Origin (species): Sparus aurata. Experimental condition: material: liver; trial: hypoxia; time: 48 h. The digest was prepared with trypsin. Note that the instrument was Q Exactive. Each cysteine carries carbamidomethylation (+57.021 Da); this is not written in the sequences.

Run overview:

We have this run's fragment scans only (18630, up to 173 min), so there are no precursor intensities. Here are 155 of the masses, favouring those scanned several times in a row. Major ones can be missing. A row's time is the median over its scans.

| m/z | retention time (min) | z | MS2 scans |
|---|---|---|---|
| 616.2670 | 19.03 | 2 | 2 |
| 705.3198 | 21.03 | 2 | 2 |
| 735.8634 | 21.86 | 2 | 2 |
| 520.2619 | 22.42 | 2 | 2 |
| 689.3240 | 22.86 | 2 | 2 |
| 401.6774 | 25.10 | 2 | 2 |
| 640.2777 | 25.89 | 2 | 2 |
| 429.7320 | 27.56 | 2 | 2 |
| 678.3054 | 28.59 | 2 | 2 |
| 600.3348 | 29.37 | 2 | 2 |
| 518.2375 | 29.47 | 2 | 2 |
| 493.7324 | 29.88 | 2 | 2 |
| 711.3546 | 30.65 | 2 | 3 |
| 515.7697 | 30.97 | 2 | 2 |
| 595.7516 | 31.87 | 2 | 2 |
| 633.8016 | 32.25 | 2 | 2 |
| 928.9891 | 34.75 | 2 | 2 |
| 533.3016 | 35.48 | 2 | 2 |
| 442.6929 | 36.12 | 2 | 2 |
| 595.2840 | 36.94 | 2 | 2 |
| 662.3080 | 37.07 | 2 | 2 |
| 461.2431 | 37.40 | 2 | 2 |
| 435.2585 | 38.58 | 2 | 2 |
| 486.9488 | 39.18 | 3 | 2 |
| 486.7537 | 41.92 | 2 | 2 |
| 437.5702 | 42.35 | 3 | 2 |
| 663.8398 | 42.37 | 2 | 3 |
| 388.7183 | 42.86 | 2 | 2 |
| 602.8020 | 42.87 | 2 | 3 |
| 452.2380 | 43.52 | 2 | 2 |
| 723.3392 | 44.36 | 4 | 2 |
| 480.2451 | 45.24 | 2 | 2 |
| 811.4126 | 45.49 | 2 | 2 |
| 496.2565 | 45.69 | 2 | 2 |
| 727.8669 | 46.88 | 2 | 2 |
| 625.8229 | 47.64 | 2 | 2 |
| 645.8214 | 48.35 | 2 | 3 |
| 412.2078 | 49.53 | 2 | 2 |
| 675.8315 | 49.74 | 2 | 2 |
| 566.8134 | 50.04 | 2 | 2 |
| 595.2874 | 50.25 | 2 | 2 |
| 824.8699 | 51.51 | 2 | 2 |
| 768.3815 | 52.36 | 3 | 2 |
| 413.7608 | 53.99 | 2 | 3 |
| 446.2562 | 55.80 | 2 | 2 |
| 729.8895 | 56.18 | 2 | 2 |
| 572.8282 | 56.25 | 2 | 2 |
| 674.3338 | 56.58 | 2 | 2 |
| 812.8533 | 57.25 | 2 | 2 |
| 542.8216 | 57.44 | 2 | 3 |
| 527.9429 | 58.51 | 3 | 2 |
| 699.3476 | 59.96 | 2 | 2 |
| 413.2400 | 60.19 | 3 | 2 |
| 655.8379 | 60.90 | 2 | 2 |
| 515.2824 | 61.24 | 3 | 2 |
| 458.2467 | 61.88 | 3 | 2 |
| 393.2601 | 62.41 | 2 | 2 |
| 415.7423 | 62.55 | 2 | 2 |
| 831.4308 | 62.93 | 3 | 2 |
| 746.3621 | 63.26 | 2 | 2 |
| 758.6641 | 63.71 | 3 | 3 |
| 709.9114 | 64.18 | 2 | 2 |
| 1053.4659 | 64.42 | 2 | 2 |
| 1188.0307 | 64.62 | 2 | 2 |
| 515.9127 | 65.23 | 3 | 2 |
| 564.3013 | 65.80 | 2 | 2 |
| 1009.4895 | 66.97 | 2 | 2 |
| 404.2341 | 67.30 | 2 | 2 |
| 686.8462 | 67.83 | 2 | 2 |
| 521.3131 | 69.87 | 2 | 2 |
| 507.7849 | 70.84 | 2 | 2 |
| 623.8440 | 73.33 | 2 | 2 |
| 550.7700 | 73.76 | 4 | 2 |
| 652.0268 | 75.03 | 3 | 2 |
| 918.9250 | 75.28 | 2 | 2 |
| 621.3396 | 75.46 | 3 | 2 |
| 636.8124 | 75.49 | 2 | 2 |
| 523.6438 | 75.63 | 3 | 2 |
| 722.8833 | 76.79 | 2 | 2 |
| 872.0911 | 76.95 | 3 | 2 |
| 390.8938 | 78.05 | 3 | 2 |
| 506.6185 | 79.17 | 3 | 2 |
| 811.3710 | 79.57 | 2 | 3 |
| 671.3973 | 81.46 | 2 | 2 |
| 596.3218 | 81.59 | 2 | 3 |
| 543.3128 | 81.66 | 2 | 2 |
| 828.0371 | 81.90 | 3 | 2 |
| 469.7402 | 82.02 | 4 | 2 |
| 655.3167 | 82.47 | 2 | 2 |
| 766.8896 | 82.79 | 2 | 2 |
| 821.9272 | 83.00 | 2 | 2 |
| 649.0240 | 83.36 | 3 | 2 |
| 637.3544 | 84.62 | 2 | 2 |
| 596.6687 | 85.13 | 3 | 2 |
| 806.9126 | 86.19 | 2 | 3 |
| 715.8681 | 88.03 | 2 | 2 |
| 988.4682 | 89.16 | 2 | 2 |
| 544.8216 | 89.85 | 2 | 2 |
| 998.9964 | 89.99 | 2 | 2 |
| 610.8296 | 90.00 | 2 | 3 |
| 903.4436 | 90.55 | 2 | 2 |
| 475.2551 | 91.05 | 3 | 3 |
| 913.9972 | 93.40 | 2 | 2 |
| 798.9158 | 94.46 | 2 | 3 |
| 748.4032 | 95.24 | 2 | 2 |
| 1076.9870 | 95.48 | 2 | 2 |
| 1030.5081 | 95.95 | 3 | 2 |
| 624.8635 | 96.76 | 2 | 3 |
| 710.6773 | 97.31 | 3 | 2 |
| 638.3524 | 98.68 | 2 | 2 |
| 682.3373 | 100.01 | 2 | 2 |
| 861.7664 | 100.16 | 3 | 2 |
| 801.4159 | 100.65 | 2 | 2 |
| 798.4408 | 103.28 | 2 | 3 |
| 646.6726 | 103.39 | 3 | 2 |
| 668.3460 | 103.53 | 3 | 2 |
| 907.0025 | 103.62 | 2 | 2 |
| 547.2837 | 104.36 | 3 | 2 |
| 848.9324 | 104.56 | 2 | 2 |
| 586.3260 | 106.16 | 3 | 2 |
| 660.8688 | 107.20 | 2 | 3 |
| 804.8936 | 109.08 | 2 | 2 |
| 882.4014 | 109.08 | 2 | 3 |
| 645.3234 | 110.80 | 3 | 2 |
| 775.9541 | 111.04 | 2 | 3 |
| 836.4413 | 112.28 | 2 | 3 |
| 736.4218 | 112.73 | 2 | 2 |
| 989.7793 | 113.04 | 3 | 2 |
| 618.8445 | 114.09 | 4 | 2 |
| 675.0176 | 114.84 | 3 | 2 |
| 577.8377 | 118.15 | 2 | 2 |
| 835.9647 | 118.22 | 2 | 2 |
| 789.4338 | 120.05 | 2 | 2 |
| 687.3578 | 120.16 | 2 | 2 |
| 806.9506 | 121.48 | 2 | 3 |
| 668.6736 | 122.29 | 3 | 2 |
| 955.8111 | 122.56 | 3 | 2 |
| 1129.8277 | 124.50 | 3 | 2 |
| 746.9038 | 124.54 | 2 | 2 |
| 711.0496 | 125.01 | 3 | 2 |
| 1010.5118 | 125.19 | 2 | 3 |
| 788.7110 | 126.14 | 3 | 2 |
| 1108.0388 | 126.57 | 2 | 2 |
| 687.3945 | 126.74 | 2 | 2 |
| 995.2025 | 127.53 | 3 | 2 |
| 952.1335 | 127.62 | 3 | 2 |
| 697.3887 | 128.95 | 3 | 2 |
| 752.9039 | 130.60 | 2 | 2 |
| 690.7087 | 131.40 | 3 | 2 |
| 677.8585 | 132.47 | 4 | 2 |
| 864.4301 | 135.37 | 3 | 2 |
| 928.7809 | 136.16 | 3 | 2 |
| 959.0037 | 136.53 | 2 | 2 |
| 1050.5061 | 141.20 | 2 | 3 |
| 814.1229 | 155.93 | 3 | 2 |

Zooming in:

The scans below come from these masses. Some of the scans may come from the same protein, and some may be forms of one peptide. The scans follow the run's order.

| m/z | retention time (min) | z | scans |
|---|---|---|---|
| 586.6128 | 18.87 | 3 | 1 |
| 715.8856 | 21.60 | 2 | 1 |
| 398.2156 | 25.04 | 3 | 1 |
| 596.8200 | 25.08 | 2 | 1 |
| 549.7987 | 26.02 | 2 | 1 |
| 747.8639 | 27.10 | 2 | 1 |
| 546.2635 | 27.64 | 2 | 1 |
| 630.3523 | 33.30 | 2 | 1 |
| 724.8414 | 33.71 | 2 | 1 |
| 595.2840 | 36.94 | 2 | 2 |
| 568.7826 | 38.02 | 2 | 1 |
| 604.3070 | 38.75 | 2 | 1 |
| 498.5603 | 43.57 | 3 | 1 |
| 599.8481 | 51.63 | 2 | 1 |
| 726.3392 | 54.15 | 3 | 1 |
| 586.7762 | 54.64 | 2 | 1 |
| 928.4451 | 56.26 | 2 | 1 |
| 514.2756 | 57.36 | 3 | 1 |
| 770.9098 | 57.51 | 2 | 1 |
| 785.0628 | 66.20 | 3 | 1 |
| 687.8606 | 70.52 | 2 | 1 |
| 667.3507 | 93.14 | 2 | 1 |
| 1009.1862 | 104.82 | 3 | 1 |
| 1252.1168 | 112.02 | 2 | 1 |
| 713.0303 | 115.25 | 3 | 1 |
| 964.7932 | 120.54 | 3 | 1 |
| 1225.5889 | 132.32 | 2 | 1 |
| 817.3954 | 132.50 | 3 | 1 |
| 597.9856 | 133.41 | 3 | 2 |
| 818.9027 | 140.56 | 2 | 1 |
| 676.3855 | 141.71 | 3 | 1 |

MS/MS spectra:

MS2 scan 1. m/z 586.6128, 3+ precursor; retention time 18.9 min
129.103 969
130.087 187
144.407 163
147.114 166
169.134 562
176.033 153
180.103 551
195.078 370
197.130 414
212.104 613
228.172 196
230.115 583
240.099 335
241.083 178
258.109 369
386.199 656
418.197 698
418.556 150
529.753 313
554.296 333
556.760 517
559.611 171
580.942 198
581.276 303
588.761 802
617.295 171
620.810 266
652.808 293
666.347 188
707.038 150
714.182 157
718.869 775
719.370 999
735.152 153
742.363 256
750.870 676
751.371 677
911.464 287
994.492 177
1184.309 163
Assigned peaks: 230.115 (a(2)); 240.099 (b(2)-H2O); 241.083 (b(2)-NH3); 258.109 (b(2)); 386.199 (y(7)-CH4SO++); 418.197 (y(7)++); 556.760 (y(10)-CH4SO++); 580.942 (p-NH3+++); 581.276 (p-NH3+++ isotope); 588.761 (y(10)++); 617.295 (b(11)-H2O++); 620.810 (y(11)-CH4SO++); 652.808 (y(11)++); 666.347 (PVKPED internal); 718.869 (y(13)-CH4SO++); 719.370 (y(13)-CH4SO++ isotope); 742.363 (y(13)-NH3++); 750.870 (y(13)++); 751.371 (y(13)++ isotope)
Sequence: QEPVKPEDGRDM[Oxidation]ANR
Posterior probability: 90%
Protein: Ras homolog gene family, member Ab (LOC115583035, A0A671YL65)

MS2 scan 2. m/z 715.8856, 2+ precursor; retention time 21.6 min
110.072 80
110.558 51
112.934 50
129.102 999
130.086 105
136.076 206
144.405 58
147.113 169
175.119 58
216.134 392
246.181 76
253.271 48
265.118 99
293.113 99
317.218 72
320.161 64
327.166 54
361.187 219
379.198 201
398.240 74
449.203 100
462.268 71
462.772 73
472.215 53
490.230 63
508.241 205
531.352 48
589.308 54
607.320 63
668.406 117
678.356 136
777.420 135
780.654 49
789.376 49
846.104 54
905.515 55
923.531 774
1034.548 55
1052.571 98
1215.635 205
Assigned peaks: 110.072 (Imm-H); 129.102 (y(1)-H2O); 130.086 (y(1)-NH3); 136.076 (Imm-Y); 147.113 (y(1)); 216.134 (b(2)); 246.181 (y(2)); 265.118 (YE-CO internal); 293.113 (YE internal); 317.218 (y(3)); 361.187 (b(3)-H2O); 379.198 (b(3)); 462.268 (y(9)++); 462.772 (y(9)++ isotope); 490.230 (b(4)-H2O); 508.241 (b(4)); 531.352 (y(5)); 607.320 (PASHTL internal); 668.406 (y(6)); 905.515 (y(9)-H2O); 923.531 (y(9)); 1052.571 (y(10)); 1215.635 (y(11))
Sequence: SKYEPASHTLAVK
Posterior probability: 99%
Protein: Protein disulfide-isomerase A4 (PDIA4, A0A671WKI0)

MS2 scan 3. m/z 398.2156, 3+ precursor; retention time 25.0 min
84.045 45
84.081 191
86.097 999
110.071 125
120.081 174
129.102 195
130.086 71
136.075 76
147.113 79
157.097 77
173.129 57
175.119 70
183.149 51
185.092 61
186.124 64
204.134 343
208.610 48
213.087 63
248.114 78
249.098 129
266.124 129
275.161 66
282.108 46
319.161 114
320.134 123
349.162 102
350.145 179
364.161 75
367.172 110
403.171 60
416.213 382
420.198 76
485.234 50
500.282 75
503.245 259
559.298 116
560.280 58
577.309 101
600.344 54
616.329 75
Assigned peaks: 84.045 (Imm-Q-NH3); 84.081 (Imm-K-NH3); 86.097 (Imm-L/I); 110.071 (Imm-H); 129.102 (y(1)-H2O); 130.086 (y(1)-NH3); 147.113 (y(1)); 157.097 (SP-CO internal); 185.092 (SP internal); 186.124 (y(2)-H2O); 204.134 (y(2)); 208.610 (y(4)++); 213.087 (PD internal); 248.114 (b(2)-H2O); 249.098 (b(2)-NH3); 266.124 (b(2)); 319.161 (y(3)); 349.162 (b(3)-H2O); 350.145 (b(3)-NH3); 367.172 (b(3)); 416.213 (y(4)); 485.234 (y(5)-H2O); 503.245 (y(5)); 559.298 (b(5)-H2O); 560.280 (b(5)-NH3); 577.309 (b(5)); 616.329 (y(6))
Sequence: QHTPILSPDGK
Posterior probability: 99%
Protein: Aminomethyltransferase (AMT, A0A671YXI7)

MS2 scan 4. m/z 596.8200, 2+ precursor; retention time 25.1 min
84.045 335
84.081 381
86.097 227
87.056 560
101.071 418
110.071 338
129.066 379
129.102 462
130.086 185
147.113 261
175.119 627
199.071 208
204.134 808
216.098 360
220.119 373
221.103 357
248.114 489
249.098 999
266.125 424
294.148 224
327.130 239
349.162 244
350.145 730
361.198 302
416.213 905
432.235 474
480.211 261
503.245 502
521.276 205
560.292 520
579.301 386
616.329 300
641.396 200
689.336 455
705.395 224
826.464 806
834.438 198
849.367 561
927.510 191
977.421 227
The same neutral mass as scan 3, at another charge and at about the same time. The peaks in common include scan 3's b(2), y(1), y(2), y(4), y(5) and y(6).
Assigned peaks: 84.045 (Imm-Q-NH3); 84.081 (Imm-K-NH3); 86.097 (Imm-L/I); 101.071 (a(1)); 110.071 (Imm-H); 129.102 (y(1)-H2O); 130.086 (y(1)-NH3); 147.113 (y(1)); 204.134 (y(2)); 248.114 (b(2)-H2O); 249.098 (b(2)-NH3); 266.125 (b(2)); 349.162 (b(3)-H2O); 350.145 (b(3)-NH3); 416.213 (y(4)); 503.245 (y(5)); 616.329 (y(6)); 826.464 (y(8)); 927.510 (y(9))
Sequence: QHTPILSPDGK
Posterior probability: 99%
Protein: Aminomethyltransferase (AMT, A0A671YXI7)
Another precursor seems to contribute: TNQCEQAWR, 2+, precursor 596.76. Ions: 175.119 (y(1)); 216.098 (b(2)); 361.198 (y(2)); 432.235 (y(3)); 560.292 (y(4)); 689.336 (y(5)); 849.367 (y(6)); 977.421 (y(7))

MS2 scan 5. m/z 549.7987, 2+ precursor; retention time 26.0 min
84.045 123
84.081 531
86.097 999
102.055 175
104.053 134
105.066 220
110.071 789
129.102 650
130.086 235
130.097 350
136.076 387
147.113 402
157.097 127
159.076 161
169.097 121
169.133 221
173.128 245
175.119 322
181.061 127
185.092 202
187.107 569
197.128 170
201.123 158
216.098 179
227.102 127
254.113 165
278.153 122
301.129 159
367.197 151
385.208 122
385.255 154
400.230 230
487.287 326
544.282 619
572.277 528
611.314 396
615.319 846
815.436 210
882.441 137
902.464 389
Assigned peaks: 86.097 (Imm-L/I); 169.133 (a(2)); 175.119 (y(1)); 197.128 (b(2)); 216.098 (AGS internal); 385.208 (PSSI internal); 400.230 (y(4)); 544.282 (y(6)); 615.319 (y(7)); 815.436 (y(9)); 902.464 (y(10))
Sequence: VPSSIAGSPGAR
Posterior probability: 99%
Protein: DENN domain containing 4C (DENND4C, A0A671YX40)

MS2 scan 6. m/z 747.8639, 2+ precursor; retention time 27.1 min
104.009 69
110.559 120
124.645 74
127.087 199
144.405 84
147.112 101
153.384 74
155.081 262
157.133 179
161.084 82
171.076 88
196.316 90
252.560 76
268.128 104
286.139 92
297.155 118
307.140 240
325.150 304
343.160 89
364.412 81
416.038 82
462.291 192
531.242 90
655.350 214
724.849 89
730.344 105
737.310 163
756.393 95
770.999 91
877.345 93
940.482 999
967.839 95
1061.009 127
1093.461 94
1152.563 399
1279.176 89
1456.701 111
Assigned peaks: 127.087 (a(2)); 155.081 (b(2)); 268.128 (PST-H2O internal); 286.139 (PST internal); 297.155 (PAGA internal); 325.150 (b(4)-H2O); 343.160 (b(4)); 655.350 (y(7)); 756.393 (y(8)); 940.482 (y(10)); 1152.563 (y(12))
Sequence: GPSTPDPSTPAGAPSR
Posterior probability: 90%
Protein: CLPTM1 regulator of GABA type A receptor forward trafficking (CLPTM1, A0A671W5M2)

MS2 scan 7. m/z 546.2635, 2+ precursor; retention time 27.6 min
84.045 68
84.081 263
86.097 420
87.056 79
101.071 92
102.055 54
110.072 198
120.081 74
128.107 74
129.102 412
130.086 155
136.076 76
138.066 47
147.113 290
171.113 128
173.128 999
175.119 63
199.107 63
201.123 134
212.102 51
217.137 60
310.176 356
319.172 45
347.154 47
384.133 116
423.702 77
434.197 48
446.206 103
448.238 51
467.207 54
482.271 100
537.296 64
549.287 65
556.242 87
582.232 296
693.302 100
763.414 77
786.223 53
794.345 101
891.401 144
Assigned peaks: 84.081 (Imm-K-NH3); 86.097 (Imm-L/I); 110.072 (Imm-H); 129.102 (y(1)-H2O); 130.086 (y(1)-NH3); 136.076 (Imm-Y); 147.113 (y(1)); 171.113 (PT-CO internal); 173.128 (a(2)); 199.107 (PT internal); 201.123 (b(2)); 310.176 (y(2)); 347.154 (y(5)++); 384.133 (HMD internal); 446.206 (y(7)++); 467.207 (PTHM internal); 556.242 (y(4)); 582.232 (PTHMD internal); 693.302 (y(5)); 794.345 (y(6)); 891.401 (y(7))
Sequence: SIPTHMDYK
Posterior probability: 99%
Protein: Signal peptidase complex subunit 1 (SPCS1, A0A671W143)

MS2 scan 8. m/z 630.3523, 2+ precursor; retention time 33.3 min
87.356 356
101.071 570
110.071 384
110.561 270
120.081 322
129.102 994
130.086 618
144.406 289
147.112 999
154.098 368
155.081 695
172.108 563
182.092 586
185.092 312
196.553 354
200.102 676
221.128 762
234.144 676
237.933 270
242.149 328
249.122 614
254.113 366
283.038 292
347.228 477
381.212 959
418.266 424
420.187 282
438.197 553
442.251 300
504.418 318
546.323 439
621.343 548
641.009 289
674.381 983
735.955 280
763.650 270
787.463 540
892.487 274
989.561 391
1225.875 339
Assigned peaks: 101.071 (a(1)); 129.102 (y(1)-H2O); 130.086 (y(1)-NH3); 147.112 (y(1)); 172.108 (a(2)); 182.092 (b(2)-H2O); 200.102 (b(2)); 242.149 (LQ internal); 254.113 (b(3)-NH3); 347.228 (y(3)); 418.266 (y(4)); 546.323 (y(5)); 621.343 (p-H2O++); 674.381 (y(6)); 787.463 (y(7)); 989.561 (y(9))
Sequence: QAATTLQQASLK
Posterior probability: 99%
Protein: Stress-70 protein, mitochondrial (HSPA9, A0A671VRA1)

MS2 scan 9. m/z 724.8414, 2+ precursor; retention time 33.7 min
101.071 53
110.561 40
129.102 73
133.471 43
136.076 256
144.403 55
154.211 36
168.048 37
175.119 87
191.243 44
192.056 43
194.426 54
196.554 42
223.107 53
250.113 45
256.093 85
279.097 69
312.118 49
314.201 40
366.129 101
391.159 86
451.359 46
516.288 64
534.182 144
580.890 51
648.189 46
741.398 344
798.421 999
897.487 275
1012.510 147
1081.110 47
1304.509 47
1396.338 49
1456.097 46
Assigned peaks: 101.071 (Imm-Q); 136.076 (Imm-Y); 175.119 (y(1)); 256.093 (b(3)-H2O); 279.097 (YD internal); 366.129 (SYD internal); 516.288 (y(4)); 534.182 (b(5)-H2O); 741.398 (y(6)); 798.421 (y(7)); 897.487 (y(8)); 1012.510 (y(9))
Sequence: EGSYDVGPQNQVR
Posterior probability: 99%
Protein: Complement C3-like (LOC115582874, A0A671YQN5)

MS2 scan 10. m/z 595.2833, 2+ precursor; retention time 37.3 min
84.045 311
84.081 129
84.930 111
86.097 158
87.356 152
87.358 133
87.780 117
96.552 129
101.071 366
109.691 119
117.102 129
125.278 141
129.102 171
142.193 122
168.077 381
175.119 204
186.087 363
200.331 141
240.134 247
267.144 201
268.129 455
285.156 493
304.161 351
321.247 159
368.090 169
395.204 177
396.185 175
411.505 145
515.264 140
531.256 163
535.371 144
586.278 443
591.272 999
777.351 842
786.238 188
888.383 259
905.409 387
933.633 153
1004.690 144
Assigned peaks: 84.045 (Imm-E-H2O); 101.071 (a(1)); 168.077 (b(2)-H2O); 175.119 (y(1)); 186.087 (b(2)); 267.144 (b(3)-H2O); 268.129 (b(3)-NH3); 285.156 (b(3)); 304.161 (y(2)); 395.204 (b(4)-H2O); 396.185 (b(4)-NH3); 531.256 (y(9)++); 586.278 (p-H2O++); 591.272 (y(5)); 777.351 (y(6)); 888.383 (y(7)-NH3); 905.409 (y(7))
Sequence: QGVQWGTEER
Posterior probability: 99%
Protein: Galectin (LOC115574269, A0A671VTX0)

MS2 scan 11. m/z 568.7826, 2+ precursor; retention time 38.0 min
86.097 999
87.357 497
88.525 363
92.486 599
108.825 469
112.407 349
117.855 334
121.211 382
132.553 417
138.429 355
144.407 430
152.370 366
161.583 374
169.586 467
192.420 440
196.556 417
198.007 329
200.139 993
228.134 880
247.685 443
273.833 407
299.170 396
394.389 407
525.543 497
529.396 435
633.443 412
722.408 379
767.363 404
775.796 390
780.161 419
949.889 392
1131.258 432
Assigned peaks: 86.097 (Imm-L/I); 200.139 (a(2)); 228.134 (b(2)); 299.170 (b(3)); 767.363 (y(7))
Sequence: NLAAGGYDVEK
Posterior probability: 90%
Protein: Histone H1 (A0A671VCQ7)

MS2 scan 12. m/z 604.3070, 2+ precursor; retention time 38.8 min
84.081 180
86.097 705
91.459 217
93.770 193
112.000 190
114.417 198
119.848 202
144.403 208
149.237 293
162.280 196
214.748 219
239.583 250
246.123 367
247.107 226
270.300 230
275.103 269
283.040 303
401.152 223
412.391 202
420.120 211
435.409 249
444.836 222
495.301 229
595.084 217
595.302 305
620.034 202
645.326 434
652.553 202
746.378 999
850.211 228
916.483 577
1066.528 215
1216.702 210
Assigned peaks: 86.097 (Imm-L/I); 275.103 (b(2)-NH3); 595.302 (p-H2O++); 645.326 (y(6)); 746.378 (y(7)); 916.483 (y(9))
Sequence: QYGITGENVAR
Posterior probability: 90%
Protein: CDK5 regulatory subunit associated protein 3 (CDK5RAP3, A0A671WQT3)

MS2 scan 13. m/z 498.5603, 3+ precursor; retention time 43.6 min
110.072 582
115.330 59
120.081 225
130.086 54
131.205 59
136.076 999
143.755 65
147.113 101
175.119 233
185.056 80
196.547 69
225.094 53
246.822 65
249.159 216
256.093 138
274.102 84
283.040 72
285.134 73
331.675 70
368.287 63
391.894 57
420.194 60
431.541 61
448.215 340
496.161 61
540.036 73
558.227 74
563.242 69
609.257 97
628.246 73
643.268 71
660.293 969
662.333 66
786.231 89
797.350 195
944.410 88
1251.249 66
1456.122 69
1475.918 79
Assigned peaks: 110.072 (Imm-H); 120.081 (Imm-F); 136.076 (Imm-Y); 175.119 (y(1)); 249.159 (a(2)); 256.093 (DSA-H2O internal); 274.102 (DSA internal); 285.134 (FH internal); 448.215 (y(4)); 563.242 (y(5)); 609.257 (y(11)++); 643.268 (y(6)-NH3); 660.293 (y(6)); 797.350 (y(7)); 944.410 (y(8))
Sequence: LYDSAFHPDTGDR
Posterior probability: 99%
Protein: Sidoreflexin (SFXN2, A0A671XAI1)

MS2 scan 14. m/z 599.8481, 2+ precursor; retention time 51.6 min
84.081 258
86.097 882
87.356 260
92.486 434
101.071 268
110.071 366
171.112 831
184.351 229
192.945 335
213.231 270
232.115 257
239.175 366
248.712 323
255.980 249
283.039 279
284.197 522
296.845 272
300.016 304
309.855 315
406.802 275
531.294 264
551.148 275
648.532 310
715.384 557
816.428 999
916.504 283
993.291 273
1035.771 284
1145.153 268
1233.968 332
Assigned peaks: 86.097 (Imm-L/I); 101.071 (Imm-Q); 171.112 (b(2)); 284.197 (b(3)); 715.384 (y(8)); 816.428 (y(9))
Sequence: VALVTGGAQGIGR
Posterior probability: 90%
Protein: 15-hydroxyprostaglandin dehydrogenase [NAD(+)] (hpgd, A0A671U0X7)

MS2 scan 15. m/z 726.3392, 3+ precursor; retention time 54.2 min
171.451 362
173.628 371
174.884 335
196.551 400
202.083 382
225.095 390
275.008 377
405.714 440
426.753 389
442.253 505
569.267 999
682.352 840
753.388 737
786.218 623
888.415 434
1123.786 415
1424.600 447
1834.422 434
Assigned peaks: 202.083 (b(2)); 569.267 (y(5)); 682.352 (y(6)); 753.388 (y(7)); 888.415 (y(15)++)
Sequence: NSSITREEQDTYAIGSYSR
Posterior probability: 90%
Protein: acetyl-CoA C-acetyltransferase (ACAT1, A0A671W9A2)

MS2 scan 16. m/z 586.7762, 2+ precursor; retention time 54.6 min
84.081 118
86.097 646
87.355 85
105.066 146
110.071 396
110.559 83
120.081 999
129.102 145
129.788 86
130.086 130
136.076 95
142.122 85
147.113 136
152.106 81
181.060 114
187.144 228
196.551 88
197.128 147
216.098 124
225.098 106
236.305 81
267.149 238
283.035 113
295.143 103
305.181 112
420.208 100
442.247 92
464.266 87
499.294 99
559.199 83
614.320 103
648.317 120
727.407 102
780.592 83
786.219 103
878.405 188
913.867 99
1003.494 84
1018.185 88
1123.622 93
Assigned peaks: 84.081 (Imm-K-NH3); 120.081 (Imm-F); 129.102 (y(1)-H2O); 130.086 (y(1)-NH3); 147.113 (y(1)); 267.149 (a(2)); 295.143 (b(2)); 305.181 (y(3)); 420.208 (y(4)); 648.317 (y(6)); 878.405 (y(8))
Sequence: FFTEEVDSAK
Posterior probability: 99%
Protein: Complex I assembly factor ACAD9, mitochondrial (ACAD9, A0A671WD65)

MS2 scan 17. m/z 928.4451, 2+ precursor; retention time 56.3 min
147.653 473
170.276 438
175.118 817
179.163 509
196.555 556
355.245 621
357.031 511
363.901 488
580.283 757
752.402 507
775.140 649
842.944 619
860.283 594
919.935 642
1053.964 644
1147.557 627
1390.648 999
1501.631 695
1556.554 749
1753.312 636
Assigned peaks: 175.118 (y(1)); 355.245 (b(3)); 580.283 (y(4)); 919.935 (p-NH3++); 1147.557 (b(9)); 1390.648 (b(11)); 1501.631 (y(11))
Sequence: VVREYEELEENYQR
Posterior probability: 90%
Protein: Pyruvate carboxylase (PC, A0A671YZ76)

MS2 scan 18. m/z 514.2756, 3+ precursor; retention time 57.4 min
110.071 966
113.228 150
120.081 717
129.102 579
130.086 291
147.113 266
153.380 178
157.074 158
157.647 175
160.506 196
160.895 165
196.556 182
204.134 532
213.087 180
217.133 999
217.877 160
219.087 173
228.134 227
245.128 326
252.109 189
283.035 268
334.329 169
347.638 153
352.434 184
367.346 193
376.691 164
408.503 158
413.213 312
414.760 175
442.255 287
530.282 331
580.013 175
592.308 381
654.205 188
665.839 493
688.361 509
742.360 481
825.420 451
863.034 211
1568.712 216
Assigned peaks: 110.071 (Imm-H); 120.081 (Imm-F); 129.102 (y(1)-H2O); 130.086 (y(1)-NH3); 147.113 (y(1)); 204.134 (y(2)); 228.134 (GGL internal); 252.109 (HGG internal); 413.213 (y(8)++); 592.308 (y(12)++); 665.839 (y(13)++); 688.361 (y(7)); 825.420 (y(8))
Sequence: IPFTGSIHGGLQEGK
Posterior probability: 90%
Protein: Galectin (LOC115574269, A0A671VTX0)

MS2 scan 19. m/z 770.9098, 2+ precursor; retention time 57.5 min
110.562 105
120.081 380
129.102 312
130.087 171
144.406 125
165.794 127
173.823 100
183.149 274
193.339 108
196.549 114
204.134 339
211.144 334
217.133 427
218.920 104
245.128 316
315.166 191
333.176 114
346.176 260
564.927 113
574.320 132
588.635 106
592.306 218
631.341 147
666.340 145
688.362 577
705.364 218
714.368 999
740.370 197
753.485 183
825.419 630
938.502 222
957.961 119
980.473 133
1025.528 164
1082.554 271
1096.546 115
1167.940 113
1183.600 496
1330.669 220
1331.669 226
Same neutral mass as scan 18, in a different charge state and at about the same time. The peaks in common include scan 18's y(2), y(7), y(8) and y(12)++.
Assigned peaks: 120.081 (Imm-F); 129.102 (y(1)-H2O); 130.087 (y(1)-NH3); 183.149 (a(2)); 204.134 (y(2)); 211.144 (b(2)); 217.133 (PF-CO internal); 245.128 (PF internal); 315.166 (y(3)-H2O); 333.176 (y(3)); 346.176 (PFT internal); 574.320 (y(5)); 592.306 (y(12)++); 631.341 (y(6)); 688.362 (y(7)); 705.364 (y(14)-H2O++); 714.368 (y(14)++); 825.419 (y(8)); 938.502 (y(9)); 1025.528 (y(10)); 1082.554 (y(11)); 1183.600 (y(12)); 1330.669 (y(13)); 1331.669 (y(13) isotope)
Sequence: IPFTGSIHGGLQEGK
Posterior probability: 99%
Protein: Galectin (LOC115574269, A0A671VTX0)

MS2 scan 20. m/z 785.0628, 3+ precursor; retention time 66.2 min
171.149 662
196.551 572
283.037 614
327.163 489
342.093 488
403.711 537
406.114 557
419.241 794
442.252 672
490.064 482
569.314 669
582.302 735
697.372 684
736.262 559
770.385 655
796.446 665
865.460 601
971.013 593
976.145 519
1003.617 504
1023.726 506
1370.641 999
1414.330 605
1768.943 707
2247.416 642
Assigned peaks: 419.241 (y(3)); 569.314 (b(5)); 582.302 (y(4)); 697.372 (b(7)); 770.385 (y(6)); 796.446 (b(8)); 865.460 (b(9)-H2O); 1370.641 (y(12))
Sequence: RANQVAGVSVQADGTQTSYPFR via the M+1 peak
Posterior probability: 90%
Protein: Ribokinase (RBKS, A0A671TPA2)

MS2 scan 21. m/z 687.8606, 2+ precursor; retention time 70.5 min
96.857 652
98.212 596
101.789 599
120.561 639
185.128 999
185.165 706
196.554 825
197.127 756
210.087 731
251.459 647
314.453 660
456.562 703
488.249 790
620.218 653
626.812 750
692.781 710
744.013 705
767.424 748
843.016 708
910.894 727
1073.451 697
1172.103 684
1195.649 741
Assigned peaks: none made
Sequence: unknown

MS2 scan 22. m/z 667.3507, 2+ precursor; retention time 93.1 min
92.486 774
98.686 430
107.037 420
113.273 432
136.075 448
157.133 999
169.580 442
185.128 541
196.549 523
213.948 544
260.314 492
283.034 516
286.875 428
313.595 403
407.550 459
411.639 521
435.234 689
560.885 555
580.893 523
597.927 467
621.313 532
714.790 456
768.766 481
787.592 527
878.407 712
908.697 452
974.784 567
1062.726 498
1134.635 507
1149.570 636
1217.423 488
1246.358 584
Assigned peaks: 136.075 (Imm-Y); 157.133 (a(2)); 185.128 (b(2)); 435.234 (y(3)); 621.313 (y(4)); 878.407 (y(6)); 1149.570 (y(9))
Sequence: ALTGIEQWPYR
Posterior probability: 90%
Protein: T-complex protein 1 subunit gamma (CCT3, A0A671URF2)

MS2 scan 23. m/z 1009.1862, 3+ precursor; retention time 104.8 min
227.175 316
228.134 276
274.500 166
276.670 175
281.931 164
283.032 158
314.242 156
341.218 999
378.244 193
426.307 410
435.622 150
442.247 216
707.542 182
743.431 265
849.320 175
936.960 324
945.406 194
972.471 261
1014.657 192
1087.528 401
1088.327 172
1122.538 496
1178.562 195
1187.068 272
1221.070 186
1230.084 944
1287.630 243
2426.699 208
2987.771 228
Assigned peaks: 227.175 (b(2)); 228.134 (LN internal); 341.218 (b(3)); 743.431 (y(7)); 936.960 (y(18)++); 972.471 (y(19)++); 1122.538 (y(22)++); 1221.070 (y(24)-H2O++); 1230.084 (y(24)++)
Sequence: LLNLLSQAQTASGPMVEQASQDGRGQAVR
Posterior probability: 90%
Protein: Apolipoprotein A-II (apoa2, A0A671WM58)

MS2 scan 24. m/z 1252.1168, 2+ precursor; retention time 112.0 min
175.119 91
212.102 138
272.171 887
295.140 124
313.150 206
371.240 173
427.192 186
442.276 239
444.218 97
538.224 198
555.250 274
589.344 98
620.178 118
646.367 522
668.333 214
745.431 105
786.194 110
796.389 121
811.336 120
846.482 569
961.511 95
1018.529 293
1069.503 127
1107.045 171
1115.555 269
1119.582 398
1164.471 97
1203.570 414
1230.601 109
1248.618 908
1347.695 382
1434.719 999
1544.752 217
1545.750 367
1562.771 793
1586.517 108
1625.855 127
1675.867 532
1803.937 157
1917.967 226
Assigned peaks: 175.119 (y(1)); 212.102 (PN internal); 272.171 (y(2)); 295.140 (PNT-H2O internal); 313.150 (PNT internal); 371.240 (y(3)); 427.192 (PNTN internal); 442.276 (y(4)); 555.250 (PNTNQ internal); 589.344 (y(5)); 646.367 (y(6)); 668.333 (PNTNQI internal); 745.431 (y(7)); 811.336 (b(7)-NH3); 846.482 (y(8)); 961.511 (y(9)); 1018.529 (y(10)); 1069.503 (b(9)); 1107.045 (y(21)-NH3++); 1115.555 (y(21)++); 1119.582 (y(11)); 1230.601 (y(12)-H2O); 1248.618 (y(12)); 1347.695 (y(13)); 1434.719 (y(14)); 1545.750 (y(15)-NH3); 1562.771 (y(15)); 1675.867 (y(16)); 1917.967 (y(18))
Sequence: WSPNTNQIQSVETGDTVGFAVPR
Posterior probability: 99%
Protein: Regucalcin (RGN, A0A671YSJ5)

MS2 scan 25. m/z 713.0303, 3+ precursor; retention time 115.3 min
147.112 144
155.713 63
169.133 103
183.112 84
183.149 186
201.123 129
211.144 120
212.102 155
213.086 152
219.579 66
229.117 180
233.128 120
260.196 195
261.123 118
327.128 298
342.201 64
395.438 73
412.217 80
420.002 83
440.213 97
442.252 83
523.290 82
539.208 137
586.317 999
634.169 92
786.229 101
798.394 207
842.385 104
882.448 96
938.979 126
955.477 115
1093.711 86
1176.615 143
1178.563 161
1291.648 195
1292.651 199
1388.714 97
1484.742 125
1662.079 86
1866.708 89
Assigned peaks: 147.112 (y(1)); 233.128 (a(2)); 260.196 (y(2)); 261.123 (b(2)); 327.128 (DPN internal); 440.213 (PNDL internal); 539.208 (PDPND internal); 586.317 (y(5)); 798.394 (y(7)); 882.448 (y(15)++); 938.979 (y(16)++)
Sequence: YPLAVRPFYTMPDPNDLK
Posterior probability: 90%
Protein: Aspartate--tRNA ligase, cytoplasmic (DARS1, A0A671XKG4)

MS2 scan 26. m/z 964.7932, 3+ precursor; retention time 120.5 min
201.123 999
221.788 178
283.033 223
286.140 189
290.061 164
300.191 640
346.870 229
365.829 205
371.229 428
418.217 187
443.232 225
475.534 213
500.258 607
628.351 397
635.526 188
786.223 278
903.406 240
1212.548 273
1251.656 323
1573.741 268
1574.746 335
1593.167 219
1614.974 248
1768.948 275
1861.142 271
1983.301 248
Assigned peaks: 201.123 (b(2)); 286.140 (AVD internal); 300.191 (b(3)); 371.229 (b(4)); 500.258 (y(4)); 628.351 (y(5)); 1573.741 (y(14)); 1574.746 (y(14) isotope)
Sequence: SIVAVDWSTQTMSSLAEVDEDKPNNR
Posterior probability: 90%
Protein: Regucalcin (RGN, A0A671YSJ5)

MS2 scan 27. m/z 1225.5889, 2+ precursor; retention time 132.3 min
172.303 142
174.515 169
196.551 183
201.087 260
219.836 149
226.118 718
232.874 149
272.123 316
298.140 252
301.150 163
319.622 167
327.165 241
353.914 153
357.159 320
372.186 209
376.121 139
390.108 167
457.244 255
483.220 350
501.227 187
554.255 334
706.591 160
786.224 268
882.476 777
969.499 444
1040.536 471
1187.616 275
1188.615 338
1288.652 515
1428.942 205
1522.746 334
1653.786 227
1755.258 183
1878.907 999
Assigned peaks: 201.087 (b(2)); 226.118 (PQ internal); 272.123 (b(3)); 301.150 (AATG internal); 327.165 (PTQ internal); 357.159 (PQM internal); 457.244 (y(3)); 483.220 (b(6)-H2O); 501.227 (b(6)); 554.255 (b(7)-H2O); 882.476 (y(7)); 969.499 (y(8)); 1040.536 (y(9)); 1187.616 (y(10)); 1188.615 (y(10) isotope); 1288.652 (y(11)); 1522.746 (y(13)); 1653.786 (y(14)); 1878.907 (y(16))
Sequence: AEAATGAPQMSFTFASPTQVYFK
Posterior probability: 99%
Protein: ATP synthase F(1) complex subunit delta, mitochondrial (ATP5D, A0A0F6MX51)

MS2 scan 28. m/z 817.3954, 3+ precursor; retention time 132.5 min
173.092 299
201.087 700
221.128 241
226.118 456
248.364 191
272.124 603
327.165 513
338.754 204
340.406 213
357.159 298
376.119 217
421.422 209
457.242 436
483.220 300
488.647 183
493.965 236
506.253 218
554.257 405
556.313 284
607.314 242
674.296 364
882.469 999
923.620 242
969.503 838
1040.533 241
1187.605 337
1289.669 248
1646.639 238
The same neutral mass as scan 27, at another charge and at about the same time. Recurring here: scan 27's b(2), b(3), y(3), y(7), y(8), y(9) and y(10).
Assigned peaks: 173.092 (a(2)); 201.087 (b(2)); 226.118 (PQ internal); 272.124 (b(3)); 327.165 (PTQ internal); 357.159 (PQM internal); 457.242 (y(3)); 483.220 (b(6)-H2O); 554.257 (b(7)-H2O); 556.313 (y(4)); 882.469 (y(7)); 969.503 (y(8)); 1040.533 (y(9)); 1187.605 (y(10))
Sequence: AEAATGAPQMSFTFASPTQVYFK
Posterior probability: 90%
Protein: ATP synthase F(1) complex subunit delta, mitochondrial (ATP5D, A0A0F6MX51)

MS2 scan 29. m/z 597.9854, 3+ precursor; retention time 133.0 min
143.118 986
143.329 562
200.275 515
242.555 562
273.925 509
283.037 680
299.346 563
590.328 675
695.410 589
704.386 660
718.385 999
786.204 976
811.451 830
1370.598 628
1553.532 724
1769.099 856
Assigned peaks: 590.328 (y(5)); 704.386 (y(12)++); 718.385 (y(6))
Sequence: IVGDLAQFMVQNSLTR
Posterior probability: 60%
Protein: Pyruvate carboxylase (PC, A0A671YZ76), if the peptide is right

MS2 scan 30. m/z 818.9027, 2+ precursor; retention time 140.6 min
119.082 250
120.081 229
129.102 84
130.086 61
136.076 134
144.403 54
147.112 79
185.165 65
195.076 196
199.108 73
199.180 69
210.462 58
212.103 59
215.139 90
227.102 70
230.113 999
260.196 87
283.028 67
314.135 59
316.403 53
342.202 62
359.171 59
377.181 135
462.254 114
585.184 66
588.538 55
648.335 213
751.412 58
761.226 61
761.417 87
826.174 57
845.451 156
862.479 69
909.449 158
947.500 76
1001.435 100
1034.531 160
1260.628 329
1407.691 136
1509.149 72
Assigned peaks: 120.081 (Imm-F); 129.102 (y(1)-H2O); 130.086 (y(1)-NH3); 147.112 (y(1)); 199.108 (PE-CO internal); 212.103 (b(2)-H2O); 227.102 (PE internal); 230.113 (b(2)); 260.196 (y(2)); 314.135 (PES internal); 359.171 (b(3)-H2O); 377.181 (b(3)); 462.254 (y(4)); 648.335 (y(5)); 761.417 (y(6)); 947.500 (y(7)); 1034.531 (y(8)); 1260.628 (y(10)); 1407.691 (y(11))
Sequence: TQFPESWLWSDIK
Posterior probability: 99%
Protein: Complement C3-like (LOC115582874, A0A671YQN5)

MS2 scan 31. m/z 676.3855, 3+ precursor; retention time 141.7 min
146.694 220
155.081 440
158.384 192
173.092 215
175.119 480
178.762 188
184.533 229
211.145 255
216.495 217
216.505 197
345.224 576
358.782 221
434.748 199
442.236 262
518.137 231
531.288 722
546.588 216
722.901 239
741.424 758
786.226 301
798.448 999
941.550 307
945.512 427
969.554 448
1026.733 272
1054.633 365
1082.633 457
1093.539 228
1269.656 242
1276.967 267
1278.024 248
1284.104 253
Assigned peaks: 155.081 (GP internal); 173.092 (a(2)); 175.119 (y(1)); 211.145 (PI internal); 345.224 (y(3)); 442.236 (y(4)-H2O); 531.288 (y(5)); 741.424 (y(7)); 798.448 (y(8)); 941.550 (a(9)); 945.512 (y(9)); 969.554 (b(9)); 1054.633 (a(10)); 1082.633 (b(10))
Sequence: EAGFLRPVVIFGPIADVAR
Posterior probability: 90%
Protein: Zona occludens protein 1 (TJP1, A0A671VUH7)

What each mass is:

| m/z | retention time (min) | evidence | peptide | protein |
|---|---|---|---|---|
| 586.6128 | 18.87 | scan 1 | QEPVKPEDGRDM[Oxidation]ANR | Ras homolog gene family, member Ab (A0A671YL65) |
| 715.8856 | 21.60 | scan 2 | SKYEPASHTLAVK | PDIA4 |
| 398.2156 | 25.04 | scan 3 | QHTPILSPDGK | AMT |
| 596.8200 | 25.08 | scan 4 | QHTPILSPDGK | AMT |
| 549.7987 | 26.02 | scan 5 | VPSSIAGSPGAR | DENND4C |
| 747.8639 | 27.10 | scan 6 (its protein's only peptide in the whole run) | GPSTPDPSTPAGAPSR | CLPTM1 (rests on one peptide) |
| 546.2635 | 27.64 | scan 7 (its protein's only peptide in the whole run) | SIPTHMDYK | SPCS1 (rests on one peptide) |
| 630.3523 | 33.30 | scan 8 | QAATTLQQASLK | HSPA9 |
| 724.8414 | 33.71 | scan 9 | EGSYDVGPQNQVR | Complement C3-like (A0A671YQN5) |
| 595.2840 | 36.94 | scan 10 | QGVQWGTEER | Galectin (A0A671VTX0) |
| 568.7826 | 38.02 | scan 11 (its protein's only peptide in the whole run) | NLAAGGYDVEK | Histone H1 (A0A671VCQ7) (rests on one peptide) |
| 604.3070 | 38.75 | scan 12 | QYGITGENVAR | CDK5RAP3 |
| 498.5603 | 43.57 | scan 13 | LYDSAFHPDTGDR | SFXN2 |
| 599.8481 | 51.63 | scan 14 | VALVTGGAQGIGR | hpgd |
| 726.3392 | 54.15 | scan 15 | NSSITREEQDTYAIGSYSR | ACAT1 |
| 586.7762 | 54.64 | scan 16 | FFTEEVDSAK | ACAD9 |
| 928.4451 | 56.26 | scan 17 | VVREYEELEENYQR | Pyruvate carboxylase (A0A671YZ76) |
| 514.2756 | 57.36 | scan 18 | IPFTGSIHGGLQEGK | Galectin (A0A671VTX0) |
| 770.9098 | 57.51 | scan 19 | IPFTGSIHGGLQEGK | Galectin (A0A671VTX0) |
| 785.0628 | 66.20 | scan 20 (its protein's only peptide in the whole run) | RANQVAGVSVQADGTQTSYPFR via the M+1 peak | RBKS (rests on one peptide) |
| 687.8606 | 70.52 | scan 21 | unlabelled | - |
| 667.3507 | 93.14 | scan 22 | ALTGIEQWPYR | CCT3 |
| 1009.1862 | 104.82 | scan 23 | LLNLLSQAQTASGPMVEQASQDGRGQAVR | apoa2 |
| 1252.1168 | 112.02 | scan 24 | WSPNTNQIQSVETGDTVGFAVPR | RGN |
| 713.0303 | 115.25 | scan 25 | YPLAVRPFYTMPDPNDLK | DARS1 |
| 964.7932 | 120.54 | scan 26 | SIVAVDWSTQTMSSLAEVDEDKPNNR | RGN |
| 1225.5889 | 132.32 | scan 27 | AEAATGAPQMSFTFASPTQVYFK | ATP5D |
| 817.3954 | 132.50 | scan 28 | AEAATGAPQMSFTFASPTQVYFK | ATP5D |
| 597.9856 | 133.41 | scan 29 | IVGDLAQFMVQNSLTR (uncertain) | Pyruvate carboxylase (A0A671YZ76), if the peptide is right |
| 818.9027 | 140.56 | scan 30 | TQFPESWLWSDIK | Complement C3-like (A0A671YQN5) |
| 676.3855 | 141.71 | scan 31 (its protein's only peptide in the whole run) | EAGFLRPVVIFGPIADVAR | TJP1 (rests on one peptide) |

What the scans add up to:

- Scans 9 and 30: 2 peptides of Complement C3-like (LOC115582874, A0A671YQN5). These scans cover residues 759-771 and 1565-1577 of its 1660 residues.
- Scans 10, 18 and 19: 2 peptides of Galectin (LOC115574269, A0A671VTX0). These scans cover residues 14-28 and 279-288 of its 349 residues.
- Scans 24 and 26: 2 peptides of Regucalcin (RGN, A0A671YSJ5). These scans cover residues 44-66 and 78-103 of its 301 residues.